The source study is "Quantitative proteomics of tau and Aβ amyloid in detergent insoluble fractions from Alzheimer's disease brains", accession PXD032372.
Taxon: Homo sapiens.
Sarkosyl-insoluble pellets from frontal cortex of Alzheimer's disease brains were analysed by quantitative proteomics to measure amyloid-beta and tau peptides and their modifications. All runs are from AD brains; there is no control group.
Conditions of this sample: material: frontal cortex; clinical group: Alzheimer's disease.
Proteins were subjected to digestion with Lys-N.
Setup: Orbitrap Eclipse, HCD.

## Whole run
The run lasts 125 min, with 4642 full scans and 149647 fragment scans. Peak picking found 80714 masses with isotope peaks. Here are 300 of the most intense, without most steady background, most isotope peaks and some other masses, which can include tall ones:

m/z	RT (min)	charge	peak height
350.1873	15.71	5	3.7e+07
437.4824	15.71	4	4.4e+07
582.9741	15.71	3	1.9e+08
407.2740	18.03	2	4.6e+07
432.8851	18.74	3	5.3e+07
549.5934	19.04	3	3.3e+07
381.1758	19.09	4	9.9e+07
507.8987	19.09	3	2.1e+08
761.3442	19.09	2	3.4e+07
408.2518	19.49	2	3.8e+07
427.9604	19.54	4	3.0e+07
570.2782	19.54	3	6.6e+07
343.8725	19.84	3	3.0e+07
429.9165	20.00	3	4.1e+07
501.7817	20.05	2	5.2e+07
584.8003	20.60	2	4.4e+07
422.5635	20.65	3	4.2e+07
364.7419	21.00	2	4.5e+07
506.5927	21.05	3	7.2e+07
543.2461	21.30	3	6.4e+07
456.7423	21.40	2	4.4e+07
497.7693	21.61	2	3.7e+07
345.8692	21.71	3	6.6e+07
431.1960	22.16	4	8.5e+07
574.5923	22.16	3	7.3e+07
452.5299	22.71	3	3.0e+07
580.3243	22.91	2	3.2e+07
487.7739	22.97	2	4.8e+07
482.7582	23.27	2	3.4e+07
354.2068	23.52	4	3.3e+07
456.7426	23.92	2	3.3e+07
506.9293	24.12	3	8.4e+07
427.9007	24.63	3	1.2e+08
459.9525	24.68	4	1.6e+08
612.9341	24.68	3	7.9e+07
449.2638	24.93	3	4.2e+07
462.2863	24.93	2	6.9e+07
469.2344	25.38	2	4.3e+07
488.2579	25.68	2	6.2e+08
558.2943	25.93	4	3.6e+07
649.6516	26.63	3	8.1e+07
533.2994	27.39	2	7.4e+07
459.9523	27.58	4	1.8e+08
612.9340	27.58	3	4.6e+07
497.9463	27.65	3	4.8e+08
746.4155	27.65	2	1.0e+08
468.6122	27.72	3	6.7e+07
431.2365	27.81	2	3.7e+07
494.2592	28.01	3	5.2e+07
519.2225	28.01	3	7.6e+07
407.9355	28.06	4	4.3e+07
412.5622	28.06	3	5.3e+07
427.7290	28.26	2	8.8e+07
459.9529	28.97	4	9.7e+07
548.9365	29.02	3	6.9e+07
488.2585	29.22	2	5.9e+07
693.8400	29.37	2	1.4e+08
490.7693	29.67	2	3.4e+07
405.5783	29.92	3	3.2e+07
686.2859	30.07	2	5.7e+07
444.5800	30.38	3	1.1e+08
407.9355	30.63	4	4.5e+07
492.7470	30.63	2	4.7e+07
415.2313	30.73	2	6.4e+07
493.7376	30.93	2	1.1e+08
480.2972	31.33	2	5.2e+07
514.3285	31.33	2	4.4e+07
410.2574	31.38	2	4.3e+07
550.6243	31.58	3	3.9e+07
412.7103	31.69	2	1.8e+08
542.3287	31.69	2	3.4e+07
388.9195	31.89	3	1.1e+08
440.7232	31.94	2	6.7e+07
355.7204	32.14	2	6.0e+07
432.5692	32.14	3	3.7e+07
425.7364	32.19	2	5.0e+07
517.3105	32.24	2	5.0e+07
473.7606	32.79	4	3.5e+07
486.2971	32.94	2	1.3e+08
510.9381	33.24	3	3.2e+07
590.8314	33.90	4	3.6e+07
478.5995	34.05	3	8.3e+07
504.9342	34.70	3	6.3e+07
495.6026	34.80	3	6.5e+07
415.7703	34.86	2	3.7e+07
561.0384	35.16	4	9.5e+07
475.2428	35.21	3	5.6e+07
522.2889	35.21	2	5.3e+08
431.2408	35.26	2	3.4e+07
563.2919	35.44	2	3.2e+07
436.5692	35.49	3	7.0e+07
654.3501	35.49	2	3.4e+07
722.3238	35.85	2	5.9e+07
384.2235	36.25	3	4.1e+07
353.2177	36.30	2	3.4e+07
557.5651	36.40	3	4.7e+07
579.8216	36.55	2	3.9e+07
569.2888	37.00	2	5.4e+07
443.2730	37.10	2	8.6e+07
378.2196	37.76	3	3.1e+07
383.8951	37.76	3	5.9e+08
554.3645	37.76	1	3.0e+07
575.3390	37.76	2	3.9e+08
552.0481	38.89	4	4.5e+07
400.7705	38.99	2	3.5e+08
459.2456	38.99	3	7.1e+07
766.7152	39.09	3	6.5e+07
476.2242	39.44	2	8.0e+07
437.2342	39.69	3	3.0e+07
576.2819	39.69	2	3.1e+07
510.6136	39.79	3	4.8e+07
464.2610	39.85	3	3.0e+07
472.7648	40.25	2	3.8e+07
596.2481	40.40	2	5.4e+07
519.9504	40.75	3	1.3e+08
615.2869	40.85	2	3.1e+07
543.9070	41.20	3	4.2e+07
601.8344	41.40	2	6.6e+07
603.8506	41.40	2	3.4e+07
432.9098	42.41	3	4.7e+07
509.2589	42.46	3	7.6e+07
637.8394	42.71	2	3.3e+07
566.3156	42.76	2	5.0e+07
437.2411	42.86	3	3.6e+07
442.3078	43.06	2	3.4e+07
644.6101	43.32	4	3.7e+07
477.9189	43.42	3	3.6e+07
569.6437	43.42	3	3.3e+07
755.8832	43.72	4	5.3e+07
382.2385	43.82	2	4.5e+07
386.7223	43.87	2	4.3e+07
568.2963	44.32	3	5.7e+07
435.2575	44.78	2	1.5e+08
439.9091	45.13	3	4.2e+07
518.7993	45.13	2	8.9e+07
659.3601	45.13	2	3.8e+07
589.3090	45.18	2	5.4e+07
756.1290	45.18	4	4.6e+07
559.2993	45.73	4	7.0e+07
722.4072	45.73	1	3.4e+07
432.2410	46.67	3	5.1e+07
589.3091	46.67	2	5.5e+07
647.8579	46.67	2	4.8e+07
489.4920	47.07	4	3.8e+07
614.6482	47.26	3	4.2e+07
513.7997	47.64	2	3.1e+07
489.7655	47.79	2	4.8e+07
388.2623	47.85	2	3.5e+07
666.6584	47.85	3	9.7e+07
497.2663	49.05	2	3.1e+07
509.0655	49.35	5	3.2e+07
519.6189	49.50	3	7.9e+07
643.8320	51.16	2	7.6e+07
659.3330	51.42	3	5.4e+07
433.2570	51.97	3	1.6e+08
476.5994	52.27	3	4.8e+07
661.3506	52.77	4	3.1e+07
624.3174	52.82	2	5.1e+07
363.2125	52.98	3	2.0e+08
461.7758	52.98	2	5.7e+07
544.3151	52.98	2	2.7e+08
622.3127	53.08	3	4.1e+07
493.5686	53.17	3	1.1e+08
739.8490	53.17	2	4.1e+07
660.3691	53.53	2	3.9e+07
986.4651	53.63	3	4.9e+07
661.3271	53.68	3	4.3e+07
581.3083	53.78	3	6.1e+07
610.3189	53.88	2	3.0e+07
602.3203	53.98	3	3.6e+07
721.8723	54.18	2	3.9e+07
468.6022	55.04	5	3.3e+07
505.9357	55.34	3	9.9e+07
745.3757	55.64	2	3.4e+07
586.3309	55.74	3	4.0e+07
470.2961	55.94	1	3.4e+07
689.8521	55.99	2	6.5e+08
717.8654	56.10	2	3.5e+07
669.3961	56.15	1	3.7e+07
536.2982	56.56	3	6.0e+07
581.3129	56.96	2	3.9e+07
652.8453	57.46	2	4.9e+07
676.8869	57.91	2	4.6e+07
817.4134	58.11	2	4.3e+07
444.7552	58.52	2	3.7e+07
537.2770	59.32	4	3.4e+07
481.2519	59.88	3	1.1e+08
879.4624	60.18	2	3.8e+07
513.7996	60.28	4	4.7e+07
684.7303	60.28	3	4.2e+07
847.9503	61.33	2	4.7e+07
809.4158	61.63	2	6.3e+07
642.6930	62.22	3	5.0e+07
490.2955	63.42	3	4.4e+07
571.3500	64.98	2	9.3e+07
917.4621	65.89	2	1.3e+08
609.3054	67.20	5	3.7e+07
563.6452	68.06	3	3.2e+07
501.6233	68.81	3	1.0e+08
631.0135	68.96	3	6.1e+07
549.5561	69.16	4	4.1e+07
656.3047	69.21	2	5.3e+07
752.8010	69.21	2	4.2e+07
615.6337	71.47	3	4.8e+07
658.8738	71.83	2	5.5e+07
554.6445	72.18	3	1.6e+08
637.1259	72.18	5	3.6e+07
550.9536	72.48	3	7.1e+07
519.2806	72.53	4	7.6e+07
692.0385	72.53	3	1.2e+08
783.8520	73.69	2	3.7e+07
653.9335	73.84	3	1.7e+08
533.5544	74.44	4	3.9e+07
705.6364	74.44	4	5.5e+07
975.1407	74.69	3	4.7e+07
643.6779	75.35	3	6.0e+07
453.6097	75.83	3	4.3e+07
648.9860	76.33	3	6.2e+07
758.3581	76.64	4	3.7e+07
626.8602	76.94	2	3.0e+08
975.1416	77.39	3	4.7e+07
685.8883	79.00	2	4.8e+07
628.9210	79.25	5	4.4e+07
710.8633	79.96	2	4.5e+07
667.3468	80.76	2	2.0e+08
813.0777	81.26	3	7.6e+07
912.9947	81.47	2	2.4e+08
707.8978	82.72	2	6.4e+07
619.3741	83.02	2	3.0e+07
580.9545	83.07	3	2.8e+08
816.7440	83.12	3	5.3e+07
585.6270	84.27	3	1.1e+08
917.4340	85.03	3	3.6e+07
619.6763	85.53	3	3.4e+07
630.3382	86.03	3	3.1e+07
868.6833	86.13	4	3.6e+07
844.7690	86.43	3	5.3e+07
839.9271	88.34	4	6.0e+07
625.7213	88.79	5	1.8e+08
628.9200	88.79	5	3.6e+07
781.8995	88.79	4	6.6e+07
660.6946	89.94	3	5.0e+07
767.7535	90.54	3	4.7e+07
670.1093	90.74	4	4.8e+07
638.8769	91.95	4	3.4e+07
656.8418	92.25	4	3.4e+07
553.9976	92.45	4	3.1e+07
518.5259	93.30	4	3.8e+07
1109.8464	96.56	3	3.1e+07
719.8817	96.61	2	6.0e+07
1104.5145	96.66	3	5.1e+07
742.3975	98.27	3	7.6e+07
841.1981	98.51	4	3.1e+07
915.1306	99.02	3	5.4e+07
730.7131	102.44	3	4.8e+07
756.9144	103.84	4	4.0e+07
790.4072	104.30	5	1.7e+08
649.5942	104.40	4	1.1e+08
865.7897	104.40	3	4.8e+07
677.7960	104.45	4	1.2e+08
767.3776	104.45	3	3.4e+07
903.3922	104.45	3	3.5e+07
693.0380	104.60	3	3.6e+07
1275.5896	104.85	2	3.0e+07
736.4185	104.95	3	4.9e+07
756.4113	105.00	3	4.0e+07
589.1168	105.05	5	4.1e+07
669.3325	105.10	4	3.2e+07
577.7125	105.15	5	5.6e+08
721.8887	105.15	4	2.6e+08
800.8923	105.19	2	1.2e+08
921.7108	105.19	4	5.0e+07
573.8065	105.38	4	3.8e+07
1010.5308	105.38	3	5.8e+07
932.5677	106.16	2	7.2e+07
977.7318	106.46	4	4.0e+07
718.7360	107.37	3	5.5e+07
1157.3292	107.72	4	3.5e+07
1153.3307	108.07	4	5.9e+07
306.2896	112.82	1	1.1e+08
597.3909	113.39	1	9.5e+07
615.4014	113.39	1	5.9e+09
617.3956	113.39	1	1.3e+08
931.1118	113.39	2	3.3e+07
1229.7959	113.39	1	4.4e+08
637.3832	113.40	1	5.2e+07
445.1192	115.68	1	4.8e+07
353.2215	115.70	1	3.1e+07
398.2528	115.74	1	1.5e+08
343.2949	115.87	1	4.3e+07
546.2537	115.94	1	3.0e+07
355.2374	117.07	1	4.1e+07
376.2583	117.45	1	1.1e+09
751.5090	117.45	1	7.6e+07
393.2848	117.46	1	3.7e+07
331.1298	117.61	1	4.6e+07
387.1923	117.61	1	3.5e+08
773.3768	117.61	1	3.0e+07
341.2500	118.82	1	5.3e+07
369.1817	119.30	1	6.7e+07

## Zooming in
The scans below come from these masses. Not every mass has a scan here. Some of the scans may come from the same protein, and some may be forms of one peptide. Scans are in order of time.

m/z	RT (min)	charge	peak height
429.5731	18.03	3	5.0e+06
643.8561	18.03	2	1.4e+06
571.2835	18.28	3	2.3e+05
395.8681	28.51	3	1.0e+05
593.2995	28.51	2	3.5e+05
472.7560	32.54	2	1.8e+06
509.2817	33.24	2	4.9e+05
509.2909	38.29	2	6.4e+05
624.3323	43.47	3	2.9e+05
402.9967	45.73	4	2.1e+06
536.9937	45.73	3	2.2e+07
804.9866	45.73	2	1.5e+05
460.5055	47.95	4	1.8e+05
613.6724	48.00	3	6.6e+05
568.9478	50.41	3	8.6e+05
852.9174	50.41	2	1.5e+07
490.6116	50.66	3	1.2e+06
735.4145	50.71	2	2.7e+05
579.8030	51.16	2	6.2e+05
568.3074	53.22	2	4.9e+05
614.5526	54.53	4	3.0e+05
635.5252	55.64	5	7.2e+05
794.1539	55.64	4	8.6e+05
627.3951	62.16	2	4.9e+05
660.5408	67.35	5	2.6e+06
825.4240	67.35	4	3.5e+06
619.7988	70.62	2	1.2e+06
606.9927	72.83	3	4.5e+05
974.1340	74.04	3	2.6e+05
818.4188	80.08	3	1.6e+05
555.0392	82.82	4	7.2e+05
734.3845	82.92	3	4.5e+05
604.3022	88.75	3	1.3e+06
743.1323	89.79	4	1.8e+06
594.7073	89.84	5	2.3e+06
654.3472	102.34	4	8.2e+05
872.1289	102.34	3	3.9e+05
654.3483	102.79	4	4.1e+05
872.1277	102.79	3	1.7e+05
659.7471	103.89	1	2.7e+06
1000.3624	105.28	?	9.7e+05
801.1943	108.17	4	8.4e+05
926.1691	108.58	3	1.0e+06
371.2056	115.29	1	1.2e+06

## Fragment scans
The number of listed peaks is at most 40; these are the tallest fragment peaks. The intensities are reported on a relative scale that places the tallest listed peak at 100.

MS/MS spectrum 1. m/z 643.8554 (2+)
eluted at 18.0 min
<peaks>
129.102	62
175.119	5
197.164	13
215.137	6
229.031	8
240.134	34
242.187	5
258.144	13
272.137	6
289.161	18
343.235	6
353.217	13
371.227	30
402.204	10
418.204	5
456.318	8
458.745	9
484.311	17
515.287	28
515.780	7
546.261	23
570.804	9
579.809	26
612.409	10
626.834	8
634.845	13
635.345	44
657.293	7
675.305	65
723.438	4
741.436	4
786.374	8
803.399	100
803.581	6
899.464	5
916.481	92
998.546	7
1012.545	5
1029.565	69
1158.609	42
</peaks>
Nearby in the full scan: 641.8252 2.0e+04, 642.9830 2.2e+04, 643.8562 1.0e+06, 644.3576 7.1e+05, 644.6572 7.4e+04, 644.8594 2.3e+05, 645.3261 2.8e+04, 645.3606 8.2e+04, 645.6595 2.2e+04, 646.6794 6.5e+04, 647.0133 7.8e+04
Ion assignments: y1 +R at 175.12, y2 +N at 289.16, y3 +E at 418.20, y4 +Q at 546.26, y5 +E at 675.31, y6 +K at 803.40, y6²⁺ at 402.20, y7 +L at 916.48, y7²⁺ at 458.75, y8 +I at 1029.57, y8²⁺ at 515.29, y9 +E at 1158.61, y9²⁺ at 579.81, b2 +KE at 258.14, b3 +I at 371.23, b4 +L at 484.31, b5 +K at 612.41, b8 +EQE at 998.55, y2-NH3 at 272.14, y5-H2O at 657.29, y6-NH3 at 786.37, y7-NH3 at 899.46, y8-NH3 at 1012.55, y9-H2O²⁺ at 570.80, b2-H2O at 240.13, b3-H2O at 353.22, b6-H2O at 723.44, a3 at 343.24, a4 at 456.32, p-H2O²⁺ at 634.85, p-NH3²⁺ at 635.35, internal-LK at 242.19
Best hit: KEILKEQENR
Posterior probability: 0.99
Also possible: n/a

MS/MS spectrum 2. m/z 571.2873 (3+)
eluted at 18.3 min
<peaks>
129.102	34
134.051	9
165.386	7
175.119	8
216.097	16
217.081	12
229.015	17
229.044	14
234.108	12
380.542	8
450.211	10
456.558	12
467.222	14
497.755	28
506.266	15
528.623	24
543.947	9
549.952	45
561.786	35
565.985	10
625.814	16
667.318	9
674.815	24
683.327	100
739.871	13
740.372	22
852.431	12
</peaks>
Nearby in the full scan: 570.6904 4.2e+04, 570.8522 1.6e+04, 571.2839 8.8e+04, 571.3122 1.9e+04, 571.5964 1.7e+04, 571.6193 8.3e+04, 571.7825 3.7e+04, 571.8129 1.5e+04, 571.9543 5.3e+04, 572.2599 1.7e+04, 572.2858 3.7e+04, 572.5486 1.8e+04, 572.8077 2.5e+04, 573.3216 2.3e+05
Ion assignments: y2 +QS at 234.11, b7 at 852.43, b9²⁺ +AA at 497.76, b10²⁺ +Q at 561.79, b11²⁺ +Q at 625.81, b12²⁺ +D at 683.33, b13²⁺ +L at 739.87, y2-H2O at 216.10, y2-NH3 at 217.08, b12-NH3²⁺ at 674.82, b13²⁺ M+1 at 740.37
Best hit: KRTAEHEAAQQDLQS
Posterior probability: 0.90
Also possible: n/a

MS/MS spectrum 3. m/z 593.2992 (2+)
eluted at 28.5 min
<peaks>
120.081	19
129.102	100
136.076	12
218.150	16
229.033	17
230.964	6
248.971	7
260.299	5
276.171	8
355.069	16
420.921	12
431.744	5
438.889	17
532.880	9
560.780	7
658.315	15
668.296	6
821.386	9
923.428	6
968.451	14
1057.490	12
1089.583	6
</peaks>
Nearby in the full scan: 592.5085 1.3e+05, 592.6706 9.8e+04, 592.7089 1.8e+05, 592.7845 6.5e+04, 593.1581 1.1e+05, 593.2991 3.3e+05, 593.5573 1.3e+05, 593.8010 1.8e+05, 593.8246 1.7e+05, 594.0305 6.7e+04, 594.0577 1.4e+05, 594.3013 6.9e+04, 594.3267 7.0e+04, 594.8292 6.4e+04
Ion assignments: y2 +KA at 218.15, y9 at 1057.49, b6 at 658.32, b7 +Y at 821.39, b8 +F at 968.45, Imm-F at 120.08, Imm-Y at 136.08
Best hit: KTQANDYFKA
Posterior probability: 0.90
Also possible: n/a

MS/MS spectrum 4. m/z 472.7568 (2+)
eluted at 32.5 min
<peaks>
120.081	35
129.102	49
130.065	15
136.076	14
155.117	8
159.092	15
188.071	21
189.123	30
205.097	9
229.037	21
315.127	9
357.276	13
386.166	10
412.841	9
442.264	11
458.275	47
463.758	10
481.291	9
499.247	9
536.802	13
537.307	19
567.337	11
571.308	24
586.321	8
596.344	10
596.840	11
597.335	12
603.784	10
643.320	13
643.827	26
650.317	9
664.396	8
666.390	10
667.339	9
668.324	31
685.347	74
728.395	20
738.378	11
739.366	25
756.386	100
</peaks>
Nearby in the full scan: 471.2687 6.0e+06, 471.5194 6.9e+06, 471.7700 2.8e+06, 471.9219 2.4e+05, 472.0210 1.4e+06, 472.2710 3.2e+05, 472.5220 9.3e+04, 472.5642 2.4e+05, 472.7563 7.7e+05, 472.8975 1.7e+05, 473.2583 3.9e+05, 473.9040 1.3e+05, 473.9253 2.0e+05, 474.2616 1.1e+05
Ion assignments: y2 +LG at 189.12, b4 at 442.26, b5 +E at 571.31, b6 +N at 685.35, b7 +A at 756.39, b6-H2O at 667.34, b6-NH3 at 668.32, b7-H2O at 738.38, b7-NH3 at 739.37, a7 at 728.40, internal-AEN at 315.13, internal-AENA at 386.17
Best hit: KEIAENALG
Posterior probability: 0.99
Also possible: n/a

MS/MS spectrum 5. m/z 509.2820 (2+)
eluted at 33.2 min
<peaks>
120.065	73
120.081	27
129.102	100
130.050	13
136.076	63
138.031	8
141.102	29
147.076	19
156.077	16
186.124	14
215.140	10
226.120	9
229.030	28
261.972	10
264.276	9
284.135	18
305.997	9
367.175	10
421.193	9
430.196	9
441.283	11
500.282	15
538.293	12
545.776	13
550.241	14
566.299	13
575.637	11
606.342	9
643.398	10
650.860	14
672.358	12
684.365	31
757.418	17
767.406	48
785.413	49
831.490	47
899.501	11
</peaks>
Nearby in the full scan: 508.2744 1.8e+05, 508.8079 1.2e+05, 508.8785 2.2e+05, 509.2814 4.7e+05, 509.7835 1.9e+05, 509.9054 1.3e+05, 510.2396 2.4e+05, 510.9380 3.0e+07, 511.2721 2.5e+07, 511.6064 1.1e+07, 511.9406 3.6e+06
Ion assignments: y1 +T at 120.07, b4 at 441.28, b6 +NE at 684.37, b7 +T at 785.41, y2-H2O at 215.14, y6-H2O at 672.36, b5-NH3 at 538.29, b7-H2O at 767.41, a7 at 757.42, p-H2O²⁺ at 500.28
Best hit: KAQLNETLT
Posterior probability: 0.99
Also possible: n/a

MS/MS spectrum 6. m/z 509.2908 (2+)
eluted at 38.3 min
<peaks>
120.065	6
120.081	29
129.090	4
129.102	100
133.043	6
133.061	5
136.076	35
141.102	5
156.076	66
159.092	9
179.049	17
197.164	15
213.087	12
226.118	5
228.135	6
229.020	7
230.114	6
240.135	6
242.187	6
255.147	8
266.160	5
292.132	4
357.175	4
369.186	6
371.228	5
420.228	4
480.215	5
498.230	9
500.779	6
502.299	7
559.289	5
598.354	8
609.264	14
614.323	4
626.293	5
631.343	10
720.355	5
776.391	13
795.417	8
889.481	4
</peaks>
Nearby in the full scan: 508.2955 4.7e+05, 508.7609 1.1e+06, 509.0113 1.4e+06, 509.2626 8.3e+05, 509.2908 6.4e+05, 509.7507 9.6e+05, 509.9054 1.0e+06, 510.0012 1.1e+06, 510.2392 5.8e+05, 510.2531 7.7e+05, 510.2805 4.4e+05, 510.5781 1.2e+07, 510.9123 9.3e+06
Ion assignments: y1 +C[Carbamidomethyl] at 179.05, y2 +L at 292.13, y3 +K at 420.23, y6 +NIE at 776.39, y7 +L at 889.48, b2 +KL at 242.19, b5 +NIE at 598.35, p-NH3²⁺ at 500.78, Imm-C(cam) at 133.04
Best hit: KLNIEKLC[Carbamidomethyl]
Posterior probability: 0.90
Also possible: n/a

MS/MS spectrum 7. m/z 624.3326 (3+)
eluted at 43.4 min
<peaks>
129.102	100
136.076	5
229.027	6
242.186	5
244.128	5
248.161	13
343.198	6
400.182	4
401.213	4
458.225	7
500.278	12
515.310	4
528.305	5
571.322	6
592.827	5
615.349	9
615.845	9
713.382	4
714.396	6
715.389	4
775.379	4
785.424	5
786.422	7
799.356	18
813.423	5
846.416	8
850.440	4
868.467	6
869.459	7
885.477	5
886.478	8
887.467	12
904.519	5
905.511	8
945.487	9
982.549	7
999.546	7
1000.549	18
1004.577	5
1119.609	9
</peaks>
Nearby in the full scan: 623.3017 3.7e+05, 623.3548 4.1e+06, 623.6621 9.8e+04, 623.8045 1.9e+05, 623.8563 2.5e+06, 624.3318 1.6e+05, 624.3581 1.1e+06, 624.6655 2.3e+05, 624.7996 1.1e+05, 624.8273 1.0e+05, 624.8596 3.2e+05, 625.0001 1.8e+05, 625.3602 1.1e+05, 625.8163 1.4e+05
Ion assignments: y4 at 500.28, y5 +A at 571.32, y7 +NQ at 813.42, b2 +KL at 242.19, b7 at 775.38, b8 +A at 846.42, b9 +V at 945.49, y1-H2O at 129.10
Best hit: KLSSTEEAVLNQAPQQK
Posterior probability: 0.90
Also possible: n/a

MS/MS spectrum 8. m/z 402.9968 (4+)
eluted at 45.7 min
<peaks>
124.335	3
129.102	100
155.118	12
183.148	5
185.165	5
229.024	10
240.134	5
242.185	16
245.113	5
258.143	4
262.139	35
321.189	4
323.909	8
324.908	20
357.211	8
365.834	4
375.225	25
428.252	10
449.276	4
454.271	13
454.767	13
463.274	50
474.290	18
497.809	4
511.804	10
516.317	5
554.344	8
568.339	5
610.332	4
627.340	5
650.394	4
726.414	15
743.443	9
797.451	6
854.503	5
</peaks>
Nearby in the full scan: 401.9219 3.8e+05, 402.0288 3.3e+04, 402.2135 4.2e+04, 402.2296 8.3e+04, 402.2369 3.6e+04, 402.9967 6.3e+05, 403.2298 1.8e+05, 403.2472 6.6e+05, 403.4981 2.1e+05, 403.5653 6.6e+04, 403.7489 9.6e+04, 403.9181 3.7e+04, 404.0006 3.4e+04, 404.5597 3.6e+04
Ion assignments: y2 +KD at 262.14, y3 +L at 375.23, y4 +V at 474.29, b2 +KE at 258.14, b3 +V at 357.21, b4 +A at 428.25, b6 +AQ at 627.34, b7 +V at 726.41, b8 +K at 854.50, b9²⁺ +A at 463.27, b10²⁺ +P at 511.80, b11²⁺ +L at 568.34, y2-NH3 at 245.11, b2-H2O at 240.13, b9-H2O²⁺ at 454.27, b9-NH3²⁺ at 454.77, internal-LK at 242.19
Best hit: KEVAAQVKAPLVLKD
Posterior probability: 0.99
Also possible: n/a

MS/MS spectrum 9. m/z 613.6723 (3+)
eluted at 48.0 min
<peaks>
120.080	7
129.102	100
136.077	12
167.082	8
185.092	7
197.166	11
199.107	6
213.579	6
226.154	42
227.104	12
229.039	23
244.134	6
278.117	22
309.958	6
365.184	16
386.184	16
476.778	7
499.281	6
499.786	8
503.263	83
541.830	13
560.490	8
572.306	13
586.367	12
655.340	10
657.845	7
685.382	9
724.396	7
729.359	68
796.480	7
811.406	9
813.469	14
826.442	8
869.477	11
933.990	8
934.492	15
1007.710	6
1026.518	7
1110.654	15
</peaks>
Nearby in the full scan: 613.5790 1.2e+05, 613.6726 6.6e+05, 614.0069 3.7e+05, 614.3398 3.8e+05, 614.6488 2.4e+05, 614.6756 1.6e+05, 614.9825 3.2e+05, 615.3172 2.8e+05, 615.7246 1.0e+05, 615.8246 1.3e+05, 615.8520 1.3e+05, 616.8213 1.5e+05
Ion assignments: y2 +C[Carbamidomethyl]V at 278.12, y4 +PK at 503.26, y6 +PE at 729.36, y6²⁺ at 365.18, y9 +PSL at 1026.52, b7 at 813.47, b9²⁺ +PS at 499.28, b10 +L at 1110.65, internal-PKC[Carbamidomethyl] at 386.18
Best hit: KITIKNDPSLPEPKC[Carbamidomethyl]V
Posterior probability: 0.90
Also possible: n/a

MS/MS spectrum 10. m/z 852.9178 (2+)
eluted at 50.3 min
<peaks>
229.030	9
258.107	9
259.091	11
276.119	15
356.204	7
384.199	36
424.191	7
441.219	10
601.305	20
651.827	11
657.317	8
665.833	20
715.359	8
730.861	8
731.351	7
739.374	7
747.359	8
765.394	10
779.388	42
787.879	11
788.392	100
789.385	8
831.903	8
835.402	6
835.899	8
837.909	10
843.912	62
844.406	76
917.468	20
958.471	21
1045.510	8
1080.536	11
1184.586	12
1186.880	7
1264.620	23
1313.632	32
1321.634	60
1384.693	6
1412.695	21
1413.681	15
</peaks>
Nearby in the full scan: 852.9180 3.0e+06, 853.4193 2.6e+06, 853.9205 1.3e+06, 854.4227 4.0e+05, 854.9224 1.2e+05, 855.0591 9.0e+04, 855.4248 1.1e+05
Ion assignments: y2 +QE at 276.12, y6 at 747.36, y8 +GL at 917.47, y9 +Y at 1080.54, y11 +PS at 1264.62, y12 +G at 1321.63, y13²⁺ +R at 739.37, b3 +[Acetyl]-ANR at 384.20, b4 +G at 441.22, b9 at 958.47, b10 +S at 1045.51, b11²⁺ +R at 601.31, b12²⁺ +E at 665.83, b13²⁺ +V at 715.36, b14²⁺ +Q at 779.39, y2-H2O at 258.11, y2-NH3 at 259.09, y13-NH3²⁺ at 730.86, y14-NH3²⁺ at 787.88, b4-NH3 at 424.19, b11-NH3 at 1184.59, b12-NH3 at 1313.63, b12-NH3²⁺ at 657.32, b13-NH3 at 1412.70, a3 at 356.20, p-H2O²⁺ at 843.91, p-NH3²⁺ at 844.41
Best hit: [Acetyl]-ANRGPSYGLSREVQE
Posterior probability: 0.99
Also possible: n/a

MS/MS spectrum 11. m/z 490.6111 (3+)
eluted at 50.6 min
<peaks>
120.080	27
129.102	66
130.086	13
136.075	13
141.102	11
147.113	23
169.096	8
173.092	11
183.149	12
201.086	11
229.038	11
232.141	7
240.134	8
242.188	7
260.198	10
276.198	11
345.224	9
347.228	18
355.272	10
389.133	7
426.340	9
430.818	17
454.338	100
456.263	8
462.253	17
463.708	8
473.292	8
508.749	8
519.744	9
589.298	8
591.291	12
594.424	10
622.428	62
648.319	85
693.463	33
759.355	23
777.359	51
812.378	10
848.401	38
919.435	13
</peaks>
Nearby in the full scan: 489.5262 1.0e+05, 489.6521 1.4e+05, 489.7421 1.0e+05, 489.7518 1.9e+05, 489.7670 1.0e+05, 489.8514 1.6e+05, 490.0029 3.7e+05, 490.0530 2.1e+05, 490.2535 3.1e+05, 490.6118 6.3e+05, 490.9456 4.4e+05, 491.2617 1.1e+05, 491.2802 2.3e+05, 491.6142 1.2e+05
Ion assignments: y1 +K at 147.11, y2 +L at 260.20, y3 +S at 347.23, y4 +D at 462.25, y5 +E at 591.29, y6 +G at 648.32, y7 +E at 777.36, y8 +A at 848.40, y9 +A at 919.44, y10²⁺ +P at 508.75, b2 +KL at 242.19, b3 +L at 355.27, b4 +V at 454.34, b5²⁺ +P at 276.20, b6 +A at 622.43, b7 +A at 693.46, y1-H2O at 129.10, y1-NH3 at 130.09, y7-H2O at 759.36, a4 at 426.34, internal-PA-CO at 141.10, internal-PA at 169.10, internal-AE-CO at 173.09, internal-AE at 201.09, internal-PAA at 240.13, internal-GEDS at 389.13
Best hit: KLLVPAAEGEDSLK
Posterior probability: 0.99
Also possible: n/a

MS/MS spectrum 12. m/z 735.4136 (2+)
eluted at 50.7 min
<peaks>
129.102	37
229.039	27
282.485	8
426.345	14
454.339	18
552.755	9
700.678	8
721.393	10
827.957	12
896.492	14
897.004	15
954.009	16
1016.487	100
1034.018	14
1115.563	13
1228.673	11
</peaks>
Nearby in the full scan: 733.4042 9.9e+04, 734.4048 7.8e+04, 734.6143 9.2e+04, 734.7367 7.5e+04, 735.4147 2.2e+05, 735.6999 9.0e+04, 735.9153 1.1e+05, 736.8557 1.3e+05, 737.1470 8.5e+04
Ion assignments: y10 at 1016.49, y11 +V at 1115.56, b4 at 454.34, y1-H2O at 129.10, a4 at 426.35
Best hit: KLLVPAAEGEDSLK
Posterior probability: 0.60
Also possible: something else 0.40

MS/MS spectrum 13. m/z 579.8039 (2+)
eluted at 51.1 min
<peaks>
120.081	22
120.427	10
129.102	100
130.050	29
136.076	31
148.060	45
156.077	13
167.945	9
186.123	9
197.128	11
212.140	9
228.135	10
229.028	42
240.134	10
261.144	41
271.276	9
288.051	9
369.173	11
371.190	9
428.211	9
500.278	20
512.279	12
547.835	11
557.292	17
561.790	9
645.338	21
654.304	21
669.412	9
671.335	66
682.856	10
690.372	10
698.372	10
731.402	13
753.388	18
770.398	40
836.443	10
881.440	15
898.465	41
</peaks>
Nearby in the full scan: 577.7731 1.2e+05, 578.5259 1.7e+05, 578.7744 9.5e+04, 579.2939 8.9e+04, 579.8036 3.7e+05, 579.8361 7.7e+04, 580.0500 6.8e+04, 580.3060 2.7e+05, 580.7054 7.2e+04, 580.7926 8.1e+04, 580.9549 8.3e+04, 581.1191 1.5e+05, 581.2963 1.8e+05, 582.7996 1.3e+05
Ion assignments: y1 +E at 148.06, y2 +L at 261.14, b5 at 557.29, b6 +N at 671.34, b7 +V at 770.40, b8 +Q at 898.47, y1-H2O at 130.05, y3-H2O at 371.19, b2-H2O at 240.13, b3-H2O at 369.17, b6-NH3 at 654.30, b8-NH3 at 881.44, internal-VQ at 228.14
Best hit: KEEIGNVQLE
Posterior probability: 0.99
Also possible: n/a

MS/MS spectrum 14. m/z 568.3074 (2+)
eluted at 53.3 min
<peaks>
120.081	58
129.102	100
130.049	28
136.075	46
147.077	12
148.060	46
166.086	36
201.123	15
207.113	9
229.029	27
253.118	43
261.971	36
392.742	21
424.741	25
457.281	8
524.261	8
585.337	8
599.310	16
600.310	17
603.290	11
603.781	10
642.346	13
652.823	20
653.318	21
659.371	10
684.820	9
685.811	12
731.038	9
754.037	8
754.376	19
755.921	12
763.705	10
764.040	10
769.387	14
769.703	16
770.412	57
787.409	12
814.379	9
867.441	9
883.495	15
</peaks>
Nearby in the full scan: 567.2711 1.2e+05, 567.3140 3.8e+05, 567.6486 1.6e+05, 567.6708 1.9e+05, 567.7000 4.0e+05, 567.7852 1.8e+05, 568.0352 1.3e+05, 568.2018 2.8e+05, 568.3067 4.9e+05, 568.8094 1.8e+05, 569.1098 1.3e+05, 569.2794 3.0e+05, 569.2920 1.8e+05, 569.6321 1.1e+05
Ion assignments: y1 +F at 166.09, y2 +S at 253.12, b4 at 457.28, b6 +AG at 585.34, b7 +G at 642.35, b8 +Q at 770.41, b9 +L at 883.50, Imm-F at 120.08
Best hit: KTQVAGGQLSF
Posterior probability: 0.99
Also possible: n/a

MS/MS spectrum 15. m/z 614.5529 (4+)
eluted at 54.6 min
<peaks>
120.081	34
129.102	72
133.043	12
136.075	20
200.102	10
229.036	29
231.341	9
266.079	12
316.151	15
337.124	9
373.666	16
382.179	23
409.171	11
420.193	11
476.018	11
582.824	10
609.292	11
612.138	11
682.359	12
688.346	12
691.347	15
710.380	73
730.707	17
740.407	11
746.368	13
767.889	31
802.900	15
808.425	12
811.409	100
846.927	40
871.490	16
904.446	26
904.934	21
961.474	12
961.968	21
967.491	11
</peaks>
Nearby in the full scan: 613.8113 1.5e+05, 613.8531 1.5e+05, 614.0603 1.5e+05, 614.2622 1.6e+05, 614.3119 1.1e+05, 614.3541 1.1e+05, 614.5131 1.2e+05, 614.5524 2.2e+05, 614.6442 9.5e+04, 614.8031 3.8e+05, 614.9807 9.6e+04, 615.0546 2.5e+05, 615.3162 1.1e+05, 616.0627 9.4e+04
Ion assignments: y2 +C[Carbamidomethyl]S at 266.08, y13²⁺ at 710.38, y14²⁺ +D at 767.89, y15²⁺ +S at 811.41, y16²⁺ +A at 846.93, y17²⁺ +D at 904.45, y18²⁺ +N at 961.47, b7²⁺ at 382.18, b21³⁺ at 730.71, y15-NH3²⁺ at 802.90, b4-NH3 at 420.19, b6-NH3²⁺ at 316.15, b7-NH3²⁺ at 373.67, Imm-F at 120.08, Imm-C(cam) at 133.04, y18²⁺ M+1 at 961.97
Best hit: KHNGPNDASDGTVRLRGLPFGC[Carbamidomethyl]S
Posterior probability: 0.90
Also possible: n/a

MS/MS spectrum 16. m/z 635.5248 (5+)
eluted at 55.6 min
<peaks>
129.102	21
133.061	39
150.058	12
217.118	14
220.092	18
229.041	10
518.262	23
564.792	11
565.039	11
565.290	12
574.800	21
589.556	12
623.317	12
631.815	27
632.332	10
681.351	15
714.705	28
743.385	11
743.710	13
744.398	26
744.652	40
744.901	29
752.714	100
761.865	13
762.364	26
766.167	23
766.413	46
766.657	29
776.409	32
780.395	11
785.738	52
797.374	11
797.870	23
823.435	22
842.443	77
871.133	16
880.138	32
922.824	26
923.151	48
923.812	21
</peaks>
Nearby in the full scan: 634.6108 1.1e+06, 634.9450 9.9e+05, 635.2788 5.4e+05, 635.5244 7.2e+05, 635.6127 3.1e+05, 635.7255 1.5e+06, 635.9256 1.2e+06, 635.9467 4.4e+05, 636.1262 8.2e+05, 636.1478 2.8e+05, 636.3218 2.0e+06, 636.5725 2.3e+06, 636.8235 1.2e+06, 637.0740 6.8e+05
Ion assignments: y1 +N at 133.06, y2 +S at 220.09, b13²⁺ at 780.40, b18³⁺ at 714.71, b19³⁺ +N at 752.71, b20³⁺ +V at 785.74, b21³⁺ +I at 823.44, b22³⁺ +G at 842.44, b23³⁺ +L at 880.14, b24³⁺ +Q at 922.82, b24³⁺ M+1 at 923.15
Best hit: KAQQNRRGFSEEQLRQGQNVIGLQMGSN
Posterior probability: 0.90
Also possible: n/a

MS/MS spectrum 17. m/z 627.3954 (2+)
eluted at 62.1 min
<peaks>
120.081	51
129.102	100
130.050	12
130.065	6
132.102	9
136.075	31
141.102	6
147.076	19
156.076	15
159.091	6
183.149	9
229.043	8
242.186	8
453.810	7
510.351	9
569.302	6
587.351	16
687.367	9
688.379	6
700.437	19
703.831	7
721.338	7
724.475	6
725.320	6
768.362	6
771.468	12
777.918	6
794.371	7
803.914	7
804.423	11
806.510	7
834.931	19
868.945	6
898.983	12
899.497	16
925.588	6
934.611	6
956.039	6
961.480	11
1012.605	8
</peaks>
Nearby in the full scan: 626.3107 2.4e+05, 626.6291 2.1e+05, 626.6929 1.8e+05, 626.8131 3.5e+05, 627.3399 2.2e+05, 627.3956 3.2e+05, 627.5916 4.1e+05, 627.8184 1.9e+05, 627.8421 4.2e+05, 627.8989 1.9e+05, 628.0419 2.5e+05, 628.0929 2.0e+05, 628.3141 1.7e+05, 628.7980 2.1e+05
Ion assignments: y10 at 1012.61, b2 +KL at 242.19, b7 at 724.48, b9 +PI at 934.61
Best hit: KLSPGKLPILST
Posterior probability: 0.90
Also possible: n/a

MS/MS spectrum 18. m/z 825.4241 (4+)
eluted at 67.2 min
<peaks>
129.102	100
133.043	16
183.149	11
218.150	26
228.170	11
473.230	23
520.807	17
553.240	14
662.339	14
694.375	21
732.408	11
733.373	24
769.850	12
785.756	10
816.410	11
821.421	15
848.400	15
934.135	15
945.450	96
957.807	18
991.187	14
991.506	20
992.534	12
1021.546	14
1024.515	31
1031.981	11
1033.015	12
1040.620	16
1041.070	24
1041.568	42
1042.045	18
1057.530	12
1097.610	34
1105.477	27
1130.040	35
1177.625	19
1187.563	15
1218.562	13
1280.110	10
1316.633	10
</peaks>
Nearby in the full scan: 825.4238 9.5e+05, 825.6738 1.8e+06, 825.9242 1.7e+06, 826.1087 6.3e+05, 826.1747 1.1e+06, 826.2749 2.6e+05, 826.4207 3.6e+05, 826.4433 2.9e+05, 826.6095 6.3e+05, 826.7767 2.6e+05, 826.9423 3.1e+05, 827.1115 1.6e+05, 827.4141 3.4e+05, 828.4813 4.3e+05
Ion assignments: y2 +AK at 218.15, y6 at 662.34, y7 +A at 733.37, y8 +D at 848.40, y9 +P at 945.45, y9²⁺ at 473.23, y10 +C[Carbamidomethyl] at 1105.48, y10²⁺ at 553.24, y11 +I at 1218.56, y18²⁺ at 1031.98, y20²⁺ +PV at 1130.04, y21²⁺ +D at 1187.56, y23²⁺ +GK at 1280.11, y26³⁺ +GLA at 934.14, y27³⁺ +A at 957.81, y29³⁺ +TV at 1024.52, y30³⁺ +V at 1057.53, b2 +KV at 228.17, b11 at 1040.62, b11²⁺ at 520.81, b20²⁺ at 1041.07, b20³⁺ at 694.38, b21²⁺ +I at 1097.61, b22²⁺ +C[Carbamidomethyl] at 1177.63, y1-H2O at 129.10, Imm-C(cam) at 133.04, b20²⁺ M+1 at 1041.57
Best hit: KVTVAGLAGKDPVQC[Carbamidomethyl]SRDVVIC[Carbamidomethyl]PDASLEDAK
Posterior probability: 0.99
Also possible: n/a

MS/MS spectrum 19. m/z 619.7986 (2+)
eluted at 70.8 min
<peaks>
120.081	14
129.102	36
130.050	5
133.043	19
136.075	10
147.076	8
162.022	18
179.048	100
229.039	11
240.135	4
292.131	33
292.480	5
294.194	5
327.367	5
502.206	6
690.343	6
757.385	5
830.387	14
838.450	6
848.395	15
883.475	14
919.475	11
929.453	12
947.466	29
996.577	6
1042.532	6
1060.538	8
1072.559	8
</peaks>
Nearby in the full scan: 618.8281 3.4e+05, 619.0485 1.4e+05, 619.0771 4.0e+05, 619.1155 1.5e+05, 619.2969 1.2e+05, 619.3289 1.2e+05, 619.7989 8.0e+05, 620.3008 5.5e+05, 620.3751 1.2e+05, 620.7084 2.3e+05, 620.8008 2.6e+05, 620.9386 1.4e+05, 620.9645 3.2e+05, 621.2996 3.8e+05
Ion assignments: y1 +C[Carbamidomethyl] at 179.05, y2 +L at 292.13, b7 at 848.40, b8 +V at 947.47, b9 +L at 1060.54, b7-H2O at 830.39, b8-H2O at 929.45, b9-H2O at 1042.53, Imm-C(cam) at 133.04
Best hit: KWLM[Oxidation]DGTVLC[Carbamidomethyl]
Posterior probability: 0.90
Also possible: n/a

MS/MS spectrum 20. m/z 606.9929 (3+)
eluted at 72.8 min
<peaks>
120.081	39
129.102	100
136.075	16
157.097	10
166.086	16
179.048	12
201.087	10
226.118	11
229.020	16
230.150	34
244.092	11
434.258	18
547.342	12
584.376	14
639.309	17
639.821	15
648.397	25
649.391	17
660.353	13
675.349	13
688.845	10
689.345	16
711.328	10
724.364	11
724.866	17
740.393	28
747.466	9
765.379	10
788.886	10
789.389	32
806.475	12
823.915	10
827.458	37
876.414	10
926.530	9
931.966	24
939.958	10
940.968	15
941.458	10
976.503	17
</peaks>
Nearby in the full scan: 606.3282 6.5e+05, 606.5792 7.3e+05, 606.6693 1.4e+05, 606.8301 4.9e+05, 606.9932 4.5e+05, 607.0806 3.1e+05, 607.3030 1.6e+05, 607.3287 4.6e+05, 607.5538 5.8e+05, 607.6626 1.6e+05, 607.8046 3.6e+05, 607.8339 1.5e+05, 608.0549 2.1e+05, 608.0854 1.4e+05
Ion assignments: y1 +F at 166.09, y6 at 765.38, b2 +KT at 230.15, b5 +QLL at 584.38, b7 +QD at 827.46, b8 +V at 926.53, y7-NH3 at 876.41, Imm-F at 120.08
Best hit: KTQLLQDVQDENKLF
Posterior probability: 0.90
Also possible: n/a

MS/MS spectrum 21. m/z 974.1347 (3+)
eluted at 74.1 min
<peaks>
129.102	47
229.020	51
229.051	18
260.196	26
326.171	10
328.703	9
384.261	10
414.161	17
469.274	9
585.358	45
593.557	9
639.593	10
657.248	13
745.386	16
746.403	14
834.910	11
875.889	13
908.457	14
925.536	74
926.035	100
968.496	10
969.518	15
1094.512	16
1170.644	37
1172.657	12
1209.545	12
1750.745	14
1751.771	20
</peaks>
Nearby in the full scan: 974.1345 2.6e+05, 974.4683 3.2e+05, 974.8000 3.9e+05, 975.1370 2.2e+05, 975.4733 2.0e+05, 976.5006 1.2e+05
Ion assignments: y2 +KL at 260.20, y5 +PEV at 585.36, y6 +C[Carbamidomethyl] at 745.39, y7 +Y at 908.46, y9 +GE at 1094.51, y10 +D at 1209.55, y15 at 1750.75, y15²⁺ at 875.89, b11 at 1170.64, internal-PEV at 326.17, internal-PSND at 414.16, internal-PSNDQD at 657.25
Best hit: KIIEENITSAAPSNDQDGEYC[Carbamidomethyl]PEVKL
Posterior probability: 0.90
Also possible: n/a

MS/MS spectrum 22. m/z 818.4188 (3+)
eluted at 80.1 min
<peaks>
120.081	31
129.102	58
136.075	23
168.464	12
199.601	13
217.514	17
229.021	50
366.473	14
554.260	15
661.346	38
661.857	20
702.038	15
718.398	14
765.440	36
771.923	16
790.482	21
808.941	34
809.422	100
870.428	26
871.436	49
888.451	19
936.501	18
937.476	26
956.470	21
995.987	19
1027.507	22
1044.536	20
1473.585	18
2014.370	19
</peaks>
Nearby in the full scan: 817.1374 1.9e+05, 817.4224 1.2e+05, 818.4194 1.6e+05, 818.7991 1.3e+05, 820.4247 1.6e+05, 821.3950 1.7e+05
Ion assignments: none made
Best hit: unidentified

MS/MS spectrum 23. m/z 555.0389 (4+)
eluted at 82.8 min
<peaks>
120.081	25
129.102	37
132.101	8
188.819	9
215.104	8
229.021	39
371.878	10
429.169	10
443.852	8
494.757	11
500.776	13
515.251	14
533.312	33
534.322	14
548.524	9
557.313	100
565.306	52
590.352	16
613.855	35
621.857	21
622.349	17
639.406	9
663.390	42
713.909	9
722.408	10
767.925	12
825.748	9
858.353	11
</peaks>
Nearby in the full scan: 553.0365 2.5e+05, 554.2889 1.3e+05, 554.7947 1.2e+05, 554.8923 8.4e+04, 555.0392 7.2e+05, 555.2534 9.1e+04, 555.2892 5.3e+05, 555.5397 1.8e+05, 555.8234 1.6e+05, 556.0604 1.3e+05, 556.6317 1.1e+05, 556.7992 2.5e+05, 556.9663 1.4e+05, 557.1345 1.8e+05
Ion assignments: y1 +I at 132.10, y10²⁺ at 557.31, y10³⁺ at 371.88, y11²⁺ +I at 613.86, y12²⁺ +V at 663.39, y13²⁺ +T at 713.91, b5 at 515.25, b3-H2O²⁺ at 120.08, internal-VD at 215.10
Best hit: KGAEEM[Oxidation]ETVIPVDVMRRAGI
Posterior probability: 0.90
Also possible: n/a

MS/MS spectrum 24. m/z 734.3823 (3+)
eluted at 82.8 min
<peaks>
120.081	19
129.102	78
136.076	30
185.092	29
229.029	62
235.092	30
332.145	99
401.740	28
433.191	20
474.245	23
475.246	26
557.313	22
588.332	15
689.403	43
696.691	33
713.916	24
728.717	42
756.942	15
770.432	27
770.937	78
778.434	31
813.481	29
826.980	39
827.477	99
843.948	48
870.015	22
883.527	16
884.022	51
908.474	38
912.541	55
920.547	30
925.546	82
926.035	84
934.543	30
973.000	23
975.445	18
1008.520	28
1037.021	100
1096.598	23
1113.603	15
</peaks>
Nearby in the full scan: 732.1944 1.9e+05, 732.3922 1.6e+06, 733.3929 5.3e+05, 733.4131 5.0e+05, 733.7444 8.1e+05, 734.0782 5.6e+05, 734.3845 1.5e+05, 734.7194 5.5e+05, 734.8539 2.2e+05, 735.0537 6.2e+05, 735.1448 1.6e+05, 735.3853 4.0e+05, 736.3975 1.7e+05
Ion assignments: y7²⁺ at 401.74, y10 +PVD at 1113.60, y10²⁺ at 557.31, y13²⁺ +TVI at 713.92, y14²⁺ +E at 778.43, y15²⁺ +M at 843.95, y16²⁺ +E at 908.47, y17²⁺ +E at 973.00, y18²⁺ +A at 1008.52, y19²⁺ +G at 1037.02, b9 at 975.45, y10-NH3 at 1096.60, b3-H2O²⁺ at 120.08, b4-NH3²⁺ at 185.09, p-NH3³⁺ at 728.72
Best hit: KGAEEMETVIPVDVMRRAGI
Posterior probability: 0.99
Also possible: n/a

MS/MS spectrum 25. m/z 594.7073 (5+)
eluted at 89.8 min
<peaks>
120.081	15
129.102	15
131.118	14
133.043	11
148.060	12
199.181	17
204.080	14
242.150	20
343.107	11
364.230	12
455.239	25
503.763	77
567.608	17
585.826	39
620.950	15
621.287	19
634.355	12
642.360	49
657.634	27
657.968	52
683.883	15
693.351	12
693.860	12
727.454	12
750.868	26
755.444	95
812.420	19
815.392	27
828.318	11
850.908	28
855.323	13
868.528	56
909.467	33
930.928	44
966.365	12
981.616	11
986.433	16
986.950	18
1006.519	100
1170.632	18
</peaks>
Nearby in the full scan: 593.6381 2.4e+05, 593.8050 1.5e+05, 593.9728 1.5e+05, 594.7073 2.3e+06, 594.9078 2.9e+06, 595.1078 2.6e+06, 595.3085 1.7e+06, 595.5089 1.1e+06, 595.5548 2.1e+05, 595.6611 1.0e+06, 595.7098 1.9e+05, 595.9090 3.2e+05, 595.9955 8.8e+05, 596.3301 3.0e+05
Ion assignments: y7 at 812.42, y8 +P at 909.47, y8²⁺ at 455.24, y9 +P at 1006.52, y9²⁺ at 503.76, y12²⁺ +IEH at 693.35, y13²⁺ +D at 750.87, y14²⁺ +E at 815.39, y15²⁺ +A at 850.91, y15³⁺ at 567.61, y16²⁺ +C[Carbamidomethyl] at 930.93, y16³⁺ at 620.95, b5 at 642.36, b6 +I at 755.44, b7 +I at 868.53, b8 +L at 981.62, y17-NH3²⁺ at 986.43, a6 at 727.45, internal-LQ at 242.15, Imm-F at 120.08, Imm-C(cam) at 133.04, y16³⁺ M+1 at 621.29
Best hit: KLVDWIILQC[Carbamidomethyl]AEDIEHPPPGRAHFQ
Posterior probability: 0.99
Also possible: n/a

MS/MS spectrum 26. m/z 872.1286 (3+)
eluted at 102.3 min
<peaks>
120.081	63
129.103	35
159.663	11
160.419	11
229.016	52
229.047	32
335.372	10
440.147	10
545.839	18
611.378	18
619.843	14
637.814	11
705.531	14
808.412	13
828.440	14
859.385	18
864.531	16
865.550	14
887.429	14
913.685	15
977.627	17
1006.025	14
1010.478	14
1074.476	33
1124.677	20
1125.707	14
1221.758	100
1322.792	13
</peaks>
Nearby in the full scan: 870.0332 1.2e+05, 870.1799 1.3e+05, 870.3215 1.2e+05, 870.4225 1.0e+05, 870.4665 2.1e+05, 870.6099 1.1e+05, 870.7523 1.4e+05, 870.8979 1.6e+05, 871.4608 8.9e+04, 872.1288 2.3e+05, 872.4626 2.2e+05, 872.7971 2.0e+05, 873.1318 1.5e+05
Ion assignments: y7 at 864.53, y8 +L at 977.63, y10 +PF at 1221.76, y10²⁺ at 611.38, y11 +T at 1322.79, b6 at 859.39, b9 +GSA at 1074.48, b9-CH4SO at 1010.48, Imm-F at 120.08
Best hit: KM[Oxidation]C[Carbamidomethyl]LYFGSAFATPFLVVRHQLL
Posterior probability: 0.90
Also possible: n/a

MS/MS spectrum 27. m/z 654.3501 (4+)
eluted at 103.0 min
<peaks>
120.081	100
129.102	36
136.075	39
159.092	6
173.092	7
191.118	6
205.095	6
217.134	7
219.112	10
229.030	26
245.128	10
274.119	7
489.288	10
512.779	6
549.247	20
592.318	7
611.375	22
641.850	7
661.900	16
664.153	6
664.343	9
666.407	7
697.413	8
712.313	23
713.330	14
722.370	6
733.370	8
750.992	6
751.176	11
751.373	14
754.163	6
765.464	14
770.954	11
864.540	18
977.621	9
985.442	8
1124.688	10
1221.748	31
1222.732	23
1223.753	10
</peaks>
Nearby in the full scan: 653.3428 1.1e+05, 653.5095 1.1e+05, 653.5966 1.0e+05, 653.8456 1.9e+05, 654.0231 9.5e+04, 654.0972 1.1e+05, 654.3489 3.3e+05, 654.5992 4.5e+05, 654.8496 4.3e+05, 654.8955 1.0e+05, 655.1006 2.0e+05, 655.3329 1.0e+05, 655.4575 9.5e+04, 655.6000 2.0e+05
Same neutral mass as scan 26, in a different charge state. Recurring here: that scan's y7, y8, y10 and y10²⁺.
Ion assignments: y5 at 666.41, y6 +V at 765.46, y7 +V at 864.54, y8 +L at 977.62, y9 +F at 1124.69, y10 +P at 1221.75, y10²⁺ at 611.38, y11²⁺ +T at 661.90, y12²⁺ +A at 697.41, y13²⁺ +F at 770.95, b4 at 549.25, b5 +Y at 712.31, b8-H2O at 985.44, internal-AT at 173.09, internal-AF-CO at 191.12, internal-FG at 205.10, internal-PF-CO at 217.13, internal-AF at 219.11, internal-PF at 245.13, internal-C[Carbamidomethyl]L at 274.12, Imm-F at 120.08, Imm-Y at 136.08
Best hit: KM[Oxidation]C[Carbamidomethyl]LYFGSAFATPFLVVRHQLL
Posterior probability: 0.90
Also possible: n/a

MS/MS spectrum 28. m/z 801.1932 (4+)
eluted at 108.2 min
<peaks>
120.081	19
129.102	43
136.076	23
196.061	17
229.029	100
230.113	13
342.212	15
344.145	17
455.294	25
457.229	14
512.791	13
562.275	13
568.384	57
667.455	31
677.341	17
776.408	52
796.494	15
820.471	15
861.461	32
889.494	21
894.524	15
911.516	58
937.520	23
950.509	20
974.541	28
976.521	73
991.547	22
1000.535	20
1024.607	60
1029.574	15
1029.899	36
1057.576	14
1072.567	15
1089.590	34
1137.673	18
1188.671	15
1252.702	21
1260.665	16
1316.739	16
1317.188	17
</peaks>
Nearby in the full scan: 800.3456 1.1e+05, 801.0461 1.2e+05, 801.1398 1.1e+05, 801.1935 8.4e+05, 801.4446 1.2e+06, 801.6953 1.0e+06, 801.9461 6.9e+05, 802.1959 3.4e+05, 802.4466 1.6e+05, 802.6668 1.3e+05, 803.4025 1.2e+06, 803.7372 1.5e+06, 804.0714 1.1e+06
Ion assignments: y2 +NP at 230.11, y5 +RQY at 677.34, y6 +V at 776.41, y7 +L at 889.49, y8 +S at 976.52, y9 +L at 1089.59, b3 +KNV at 342.21, b4 +L at 455.29, b5 +I at 568.38, b6 +V at 667.46, b7 +E at 796.49, b8 +D at 911.52, b9 +I at 1024.61, b10 +I at 1137.67, b11 +D at 1252.70, b15²⁺ at 820.47, b18²⁺ +MQT at 1000.54, b24³⁺ at 894.52, b26³⁺ +QY at 991.55, b27³⁺ +N at 1029.57, y9-NH3 at 1072.57, internal-VED at 344.15, internal-IVED at 457.23, internal-RQYN at 562.28, Imm-Y at 136.08, b27³⁺ M+1 at 1029.90
Best hit: KNVLIVEDIIDTGKTMQTLLSLVRQYNP
Posterior probability: 0.99
Also possible: n/a

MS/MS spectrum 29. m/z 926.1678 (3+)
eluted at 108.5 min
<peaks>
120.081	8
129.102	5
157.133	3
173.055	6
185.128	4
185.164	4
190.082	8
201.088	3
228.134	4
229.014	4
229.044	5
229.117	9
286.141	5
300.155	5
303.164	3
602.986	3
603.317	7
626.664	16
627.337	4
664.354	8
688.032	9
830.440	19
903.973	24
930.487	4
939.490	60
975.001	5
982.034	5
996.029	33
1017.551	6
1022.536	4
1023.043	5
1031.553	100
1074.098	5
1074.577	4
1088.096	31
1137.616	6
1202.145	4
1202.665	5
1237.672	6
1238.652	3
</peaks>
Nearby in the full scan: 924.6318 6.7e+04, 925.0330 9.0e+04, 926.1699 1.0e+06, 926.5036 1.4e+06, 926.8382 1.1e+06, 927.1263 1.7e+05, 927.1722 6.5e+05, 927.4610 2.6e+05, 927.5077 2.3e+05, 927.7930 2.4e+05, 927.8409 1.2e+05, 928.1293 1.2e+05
Ion assignments: y2 +NG at 190.08, y3 +L at 303.16, y19²⁺ at 975.00, y24²⁺ at 1238.65, b16²⁺ at 830.44, b17²⁺ +F at 903.97, b18²⁺ +A at 939.49, b19²⁺ +L at 996.03, b20²⁺ +A at 1031.55, b21²⁺ +I at 1088.10, b22²⁺ +V at 1137.62, b23²⁺ +E at 1202.15, b24²⁺ +A at 1237.67, y2-NH3 at 173.06, y3-NH3 at 286.14, b18-H2O²⁺ at 930.49, b20-H2O²⁺ at 1022.54, b20-NH3²⁺ at 1023.04, internal-AL-CO at 157.13, internal-AL at 185.13, internal-EA at 201.09, internal-LN at 228.13, internal-VE at 229.12, internal-VEA at 300.16, Imm-F at 120.08
Best hit: KDGLILTSRGPGTSFEFALAIVEALNG
Posterior probability: 0.90
Also possible: n/a

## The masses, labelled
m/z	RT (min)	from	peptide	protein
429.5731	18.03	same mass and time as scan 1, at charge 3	KEILKEQENR	PARK7
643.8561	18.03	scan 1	KEILKEQENR	PARK7
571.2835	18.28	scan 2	KRTAEHEAAQQDLQS	KTN1
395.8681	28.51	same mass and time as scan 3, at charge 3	KTQANDYFKA	PPP5C
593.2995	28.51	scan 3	KTQANDYFKA	PPP5C
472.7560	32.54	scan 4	KEIAENALG	HNRNPH3
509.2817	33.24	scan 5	KAQLNETLT	KTN1
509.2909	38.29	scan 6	KLNIEKLC[Carbamidomethyl]	STXBP3
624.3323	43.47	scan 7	KLSSTEEAVLNQAPQQK	MAP4
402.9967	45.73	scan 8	KEVAAQVKAPLVLKD	PARK7
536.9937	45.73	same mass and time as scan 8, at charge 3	KEVAAQVKAPLVLKD	PARK7
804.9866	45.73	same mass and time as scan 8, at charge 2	KEVAAQVKAPLVLKD	PARK7
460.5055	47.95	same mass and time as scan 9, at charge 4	KITIKNDPSLPEPKC[Carbamidomethyl]V	NARS1
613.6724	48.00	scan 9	KITIKNDPSLPEPKC[Carbamidomethyl]V	NARS1
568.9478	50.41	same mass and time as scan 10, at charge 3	[Acetyl]-ANRGPSYGLSREVQE	TAGLN3
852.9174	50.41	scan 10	[Acetyl]-ANRGPSYGLSREVQE	TAGLN3
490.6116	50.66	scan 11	KLLVPAAEGEDSLK	QKI
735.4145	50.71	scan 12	KLLVPAAEGEDSLK (uncertain)	QKI, if the peptide is right
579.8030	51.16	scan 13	KEEIGNVQLE	KTN1
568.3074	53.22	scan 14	KTQVAGGQLSF	RANGAP1
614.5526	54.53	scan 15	KHNGPNDASDGTVRLRGLPFGC[Carbamidomethyl]S	HNRNPH3
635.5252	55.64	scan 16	KAQQNRRGFSEEQLRQGQNVIGLQMGSN	TAGLN3
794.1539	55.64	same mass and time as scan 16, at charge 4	KAQQNRRGFSEEQLRQGQNVIGLQMGSN	TAGLN3
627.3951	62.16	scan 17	KLSPGKLPILST	MAP4
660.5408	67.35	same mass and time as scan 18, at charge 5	KVTVAGLAGKDPVQC[Carbamidomethyl]SRDVVIC[Carbamidomethyl]PDASLEDAK	PARK7
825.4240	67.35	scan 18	KVTVAGLAGKDPVQC[Carbamidomethyl]SRDVVIC[Carbamidomethyl]PDASLEDAK	PARK7
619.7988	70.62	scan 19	KWLM[Oxidation]DGTVLC[Carbamidomethyl]	TAGLN3
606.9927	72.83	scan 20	KTQLLQDVQDENKLF	KTN1
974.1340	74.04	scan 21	KIIEENITSAAPSNDQDGEYC[Carbamidomethyl]PEVKL	SRPK2
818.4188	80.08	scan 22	no label	-
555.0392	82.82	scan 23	KGAEEM[Oxidation]ETVIPVDVMRRAGI	PARK7
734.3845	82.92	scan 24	KGAEEMETVIPVDVMRRAGI	PARK7
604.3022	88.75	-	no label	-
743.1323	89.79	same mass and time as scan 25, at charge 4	KLVDWIILQC[Carbamidomethyl]AEDIEHPPPGRAHFQ	TAGLN3
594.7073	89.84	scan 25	KLVDWIILQC[Carbamidomethyl]AEDIEHPPPGRAHFQ	TAGLN3
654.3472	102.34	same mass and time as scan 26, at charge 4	KM[Oxidation]C[Carbamidomethyl]LYFGSAFATPFLVVRHQLL	COX7C
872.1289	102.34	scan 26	KM[Oxidation]C[Carbamidomethyl]LYFGSAFATPFLVVRHQLL	COX7C
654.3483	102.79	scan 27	KM[Oxidation]C[Carbamidomethyl]LYFGSAFATPFLVVRHQLL	COX7C
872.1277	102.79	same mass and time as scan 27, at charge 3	KM[Oxidation]C[Carbamidomethyl]LYFGSAFATPFLVVRHQLL	COX7C
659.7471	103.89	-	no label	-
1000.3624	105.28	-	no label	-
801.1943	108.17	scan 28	KNVLIVEDIIDTGKTMQTLLSLVRQYNP	HPRT1
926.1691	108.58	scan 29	KDGLILTSRGPGTSFEFALAIVEALNG	PARK7
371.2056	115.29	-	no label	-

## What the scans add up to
- Scans 1, 8, 18, 23, 24 and 29: 5 peptides of Parkinson disease protein 7 (PARK7, Q99497). These scans cover residues 12-62, 89-98 and 148-189 of its 189 residues.
- Scans 2, 5, 13 and 20: 4 peptides of Kinectin (KTN1, Q86UP2). These scans cover residues 506-520, 842-851, 959-973 and 1259-1267 of its 1357 residues.
- Scans 4 and 15: 2 peptides of Heterogeneous nuclear ribonucleoprotein H3 (HNRNPH3, P31942). These scans cover residues 6-28 and 67-75 of its 346 residues.
- Scans 7 and 17: 2 peptides of Isoform 3 of Microtubule-associated protein 4 (MAP4, P27816-3). These scans cover residues 278-294 and 368-379 of its 539 residues.
- Scans 10, 16, 19 and 25: 4 peptides of Transgelin-3 (TAGLN3, Q9UI15). These scans cover residues 2-16, 29-63 and 154-181 of its 199 residues.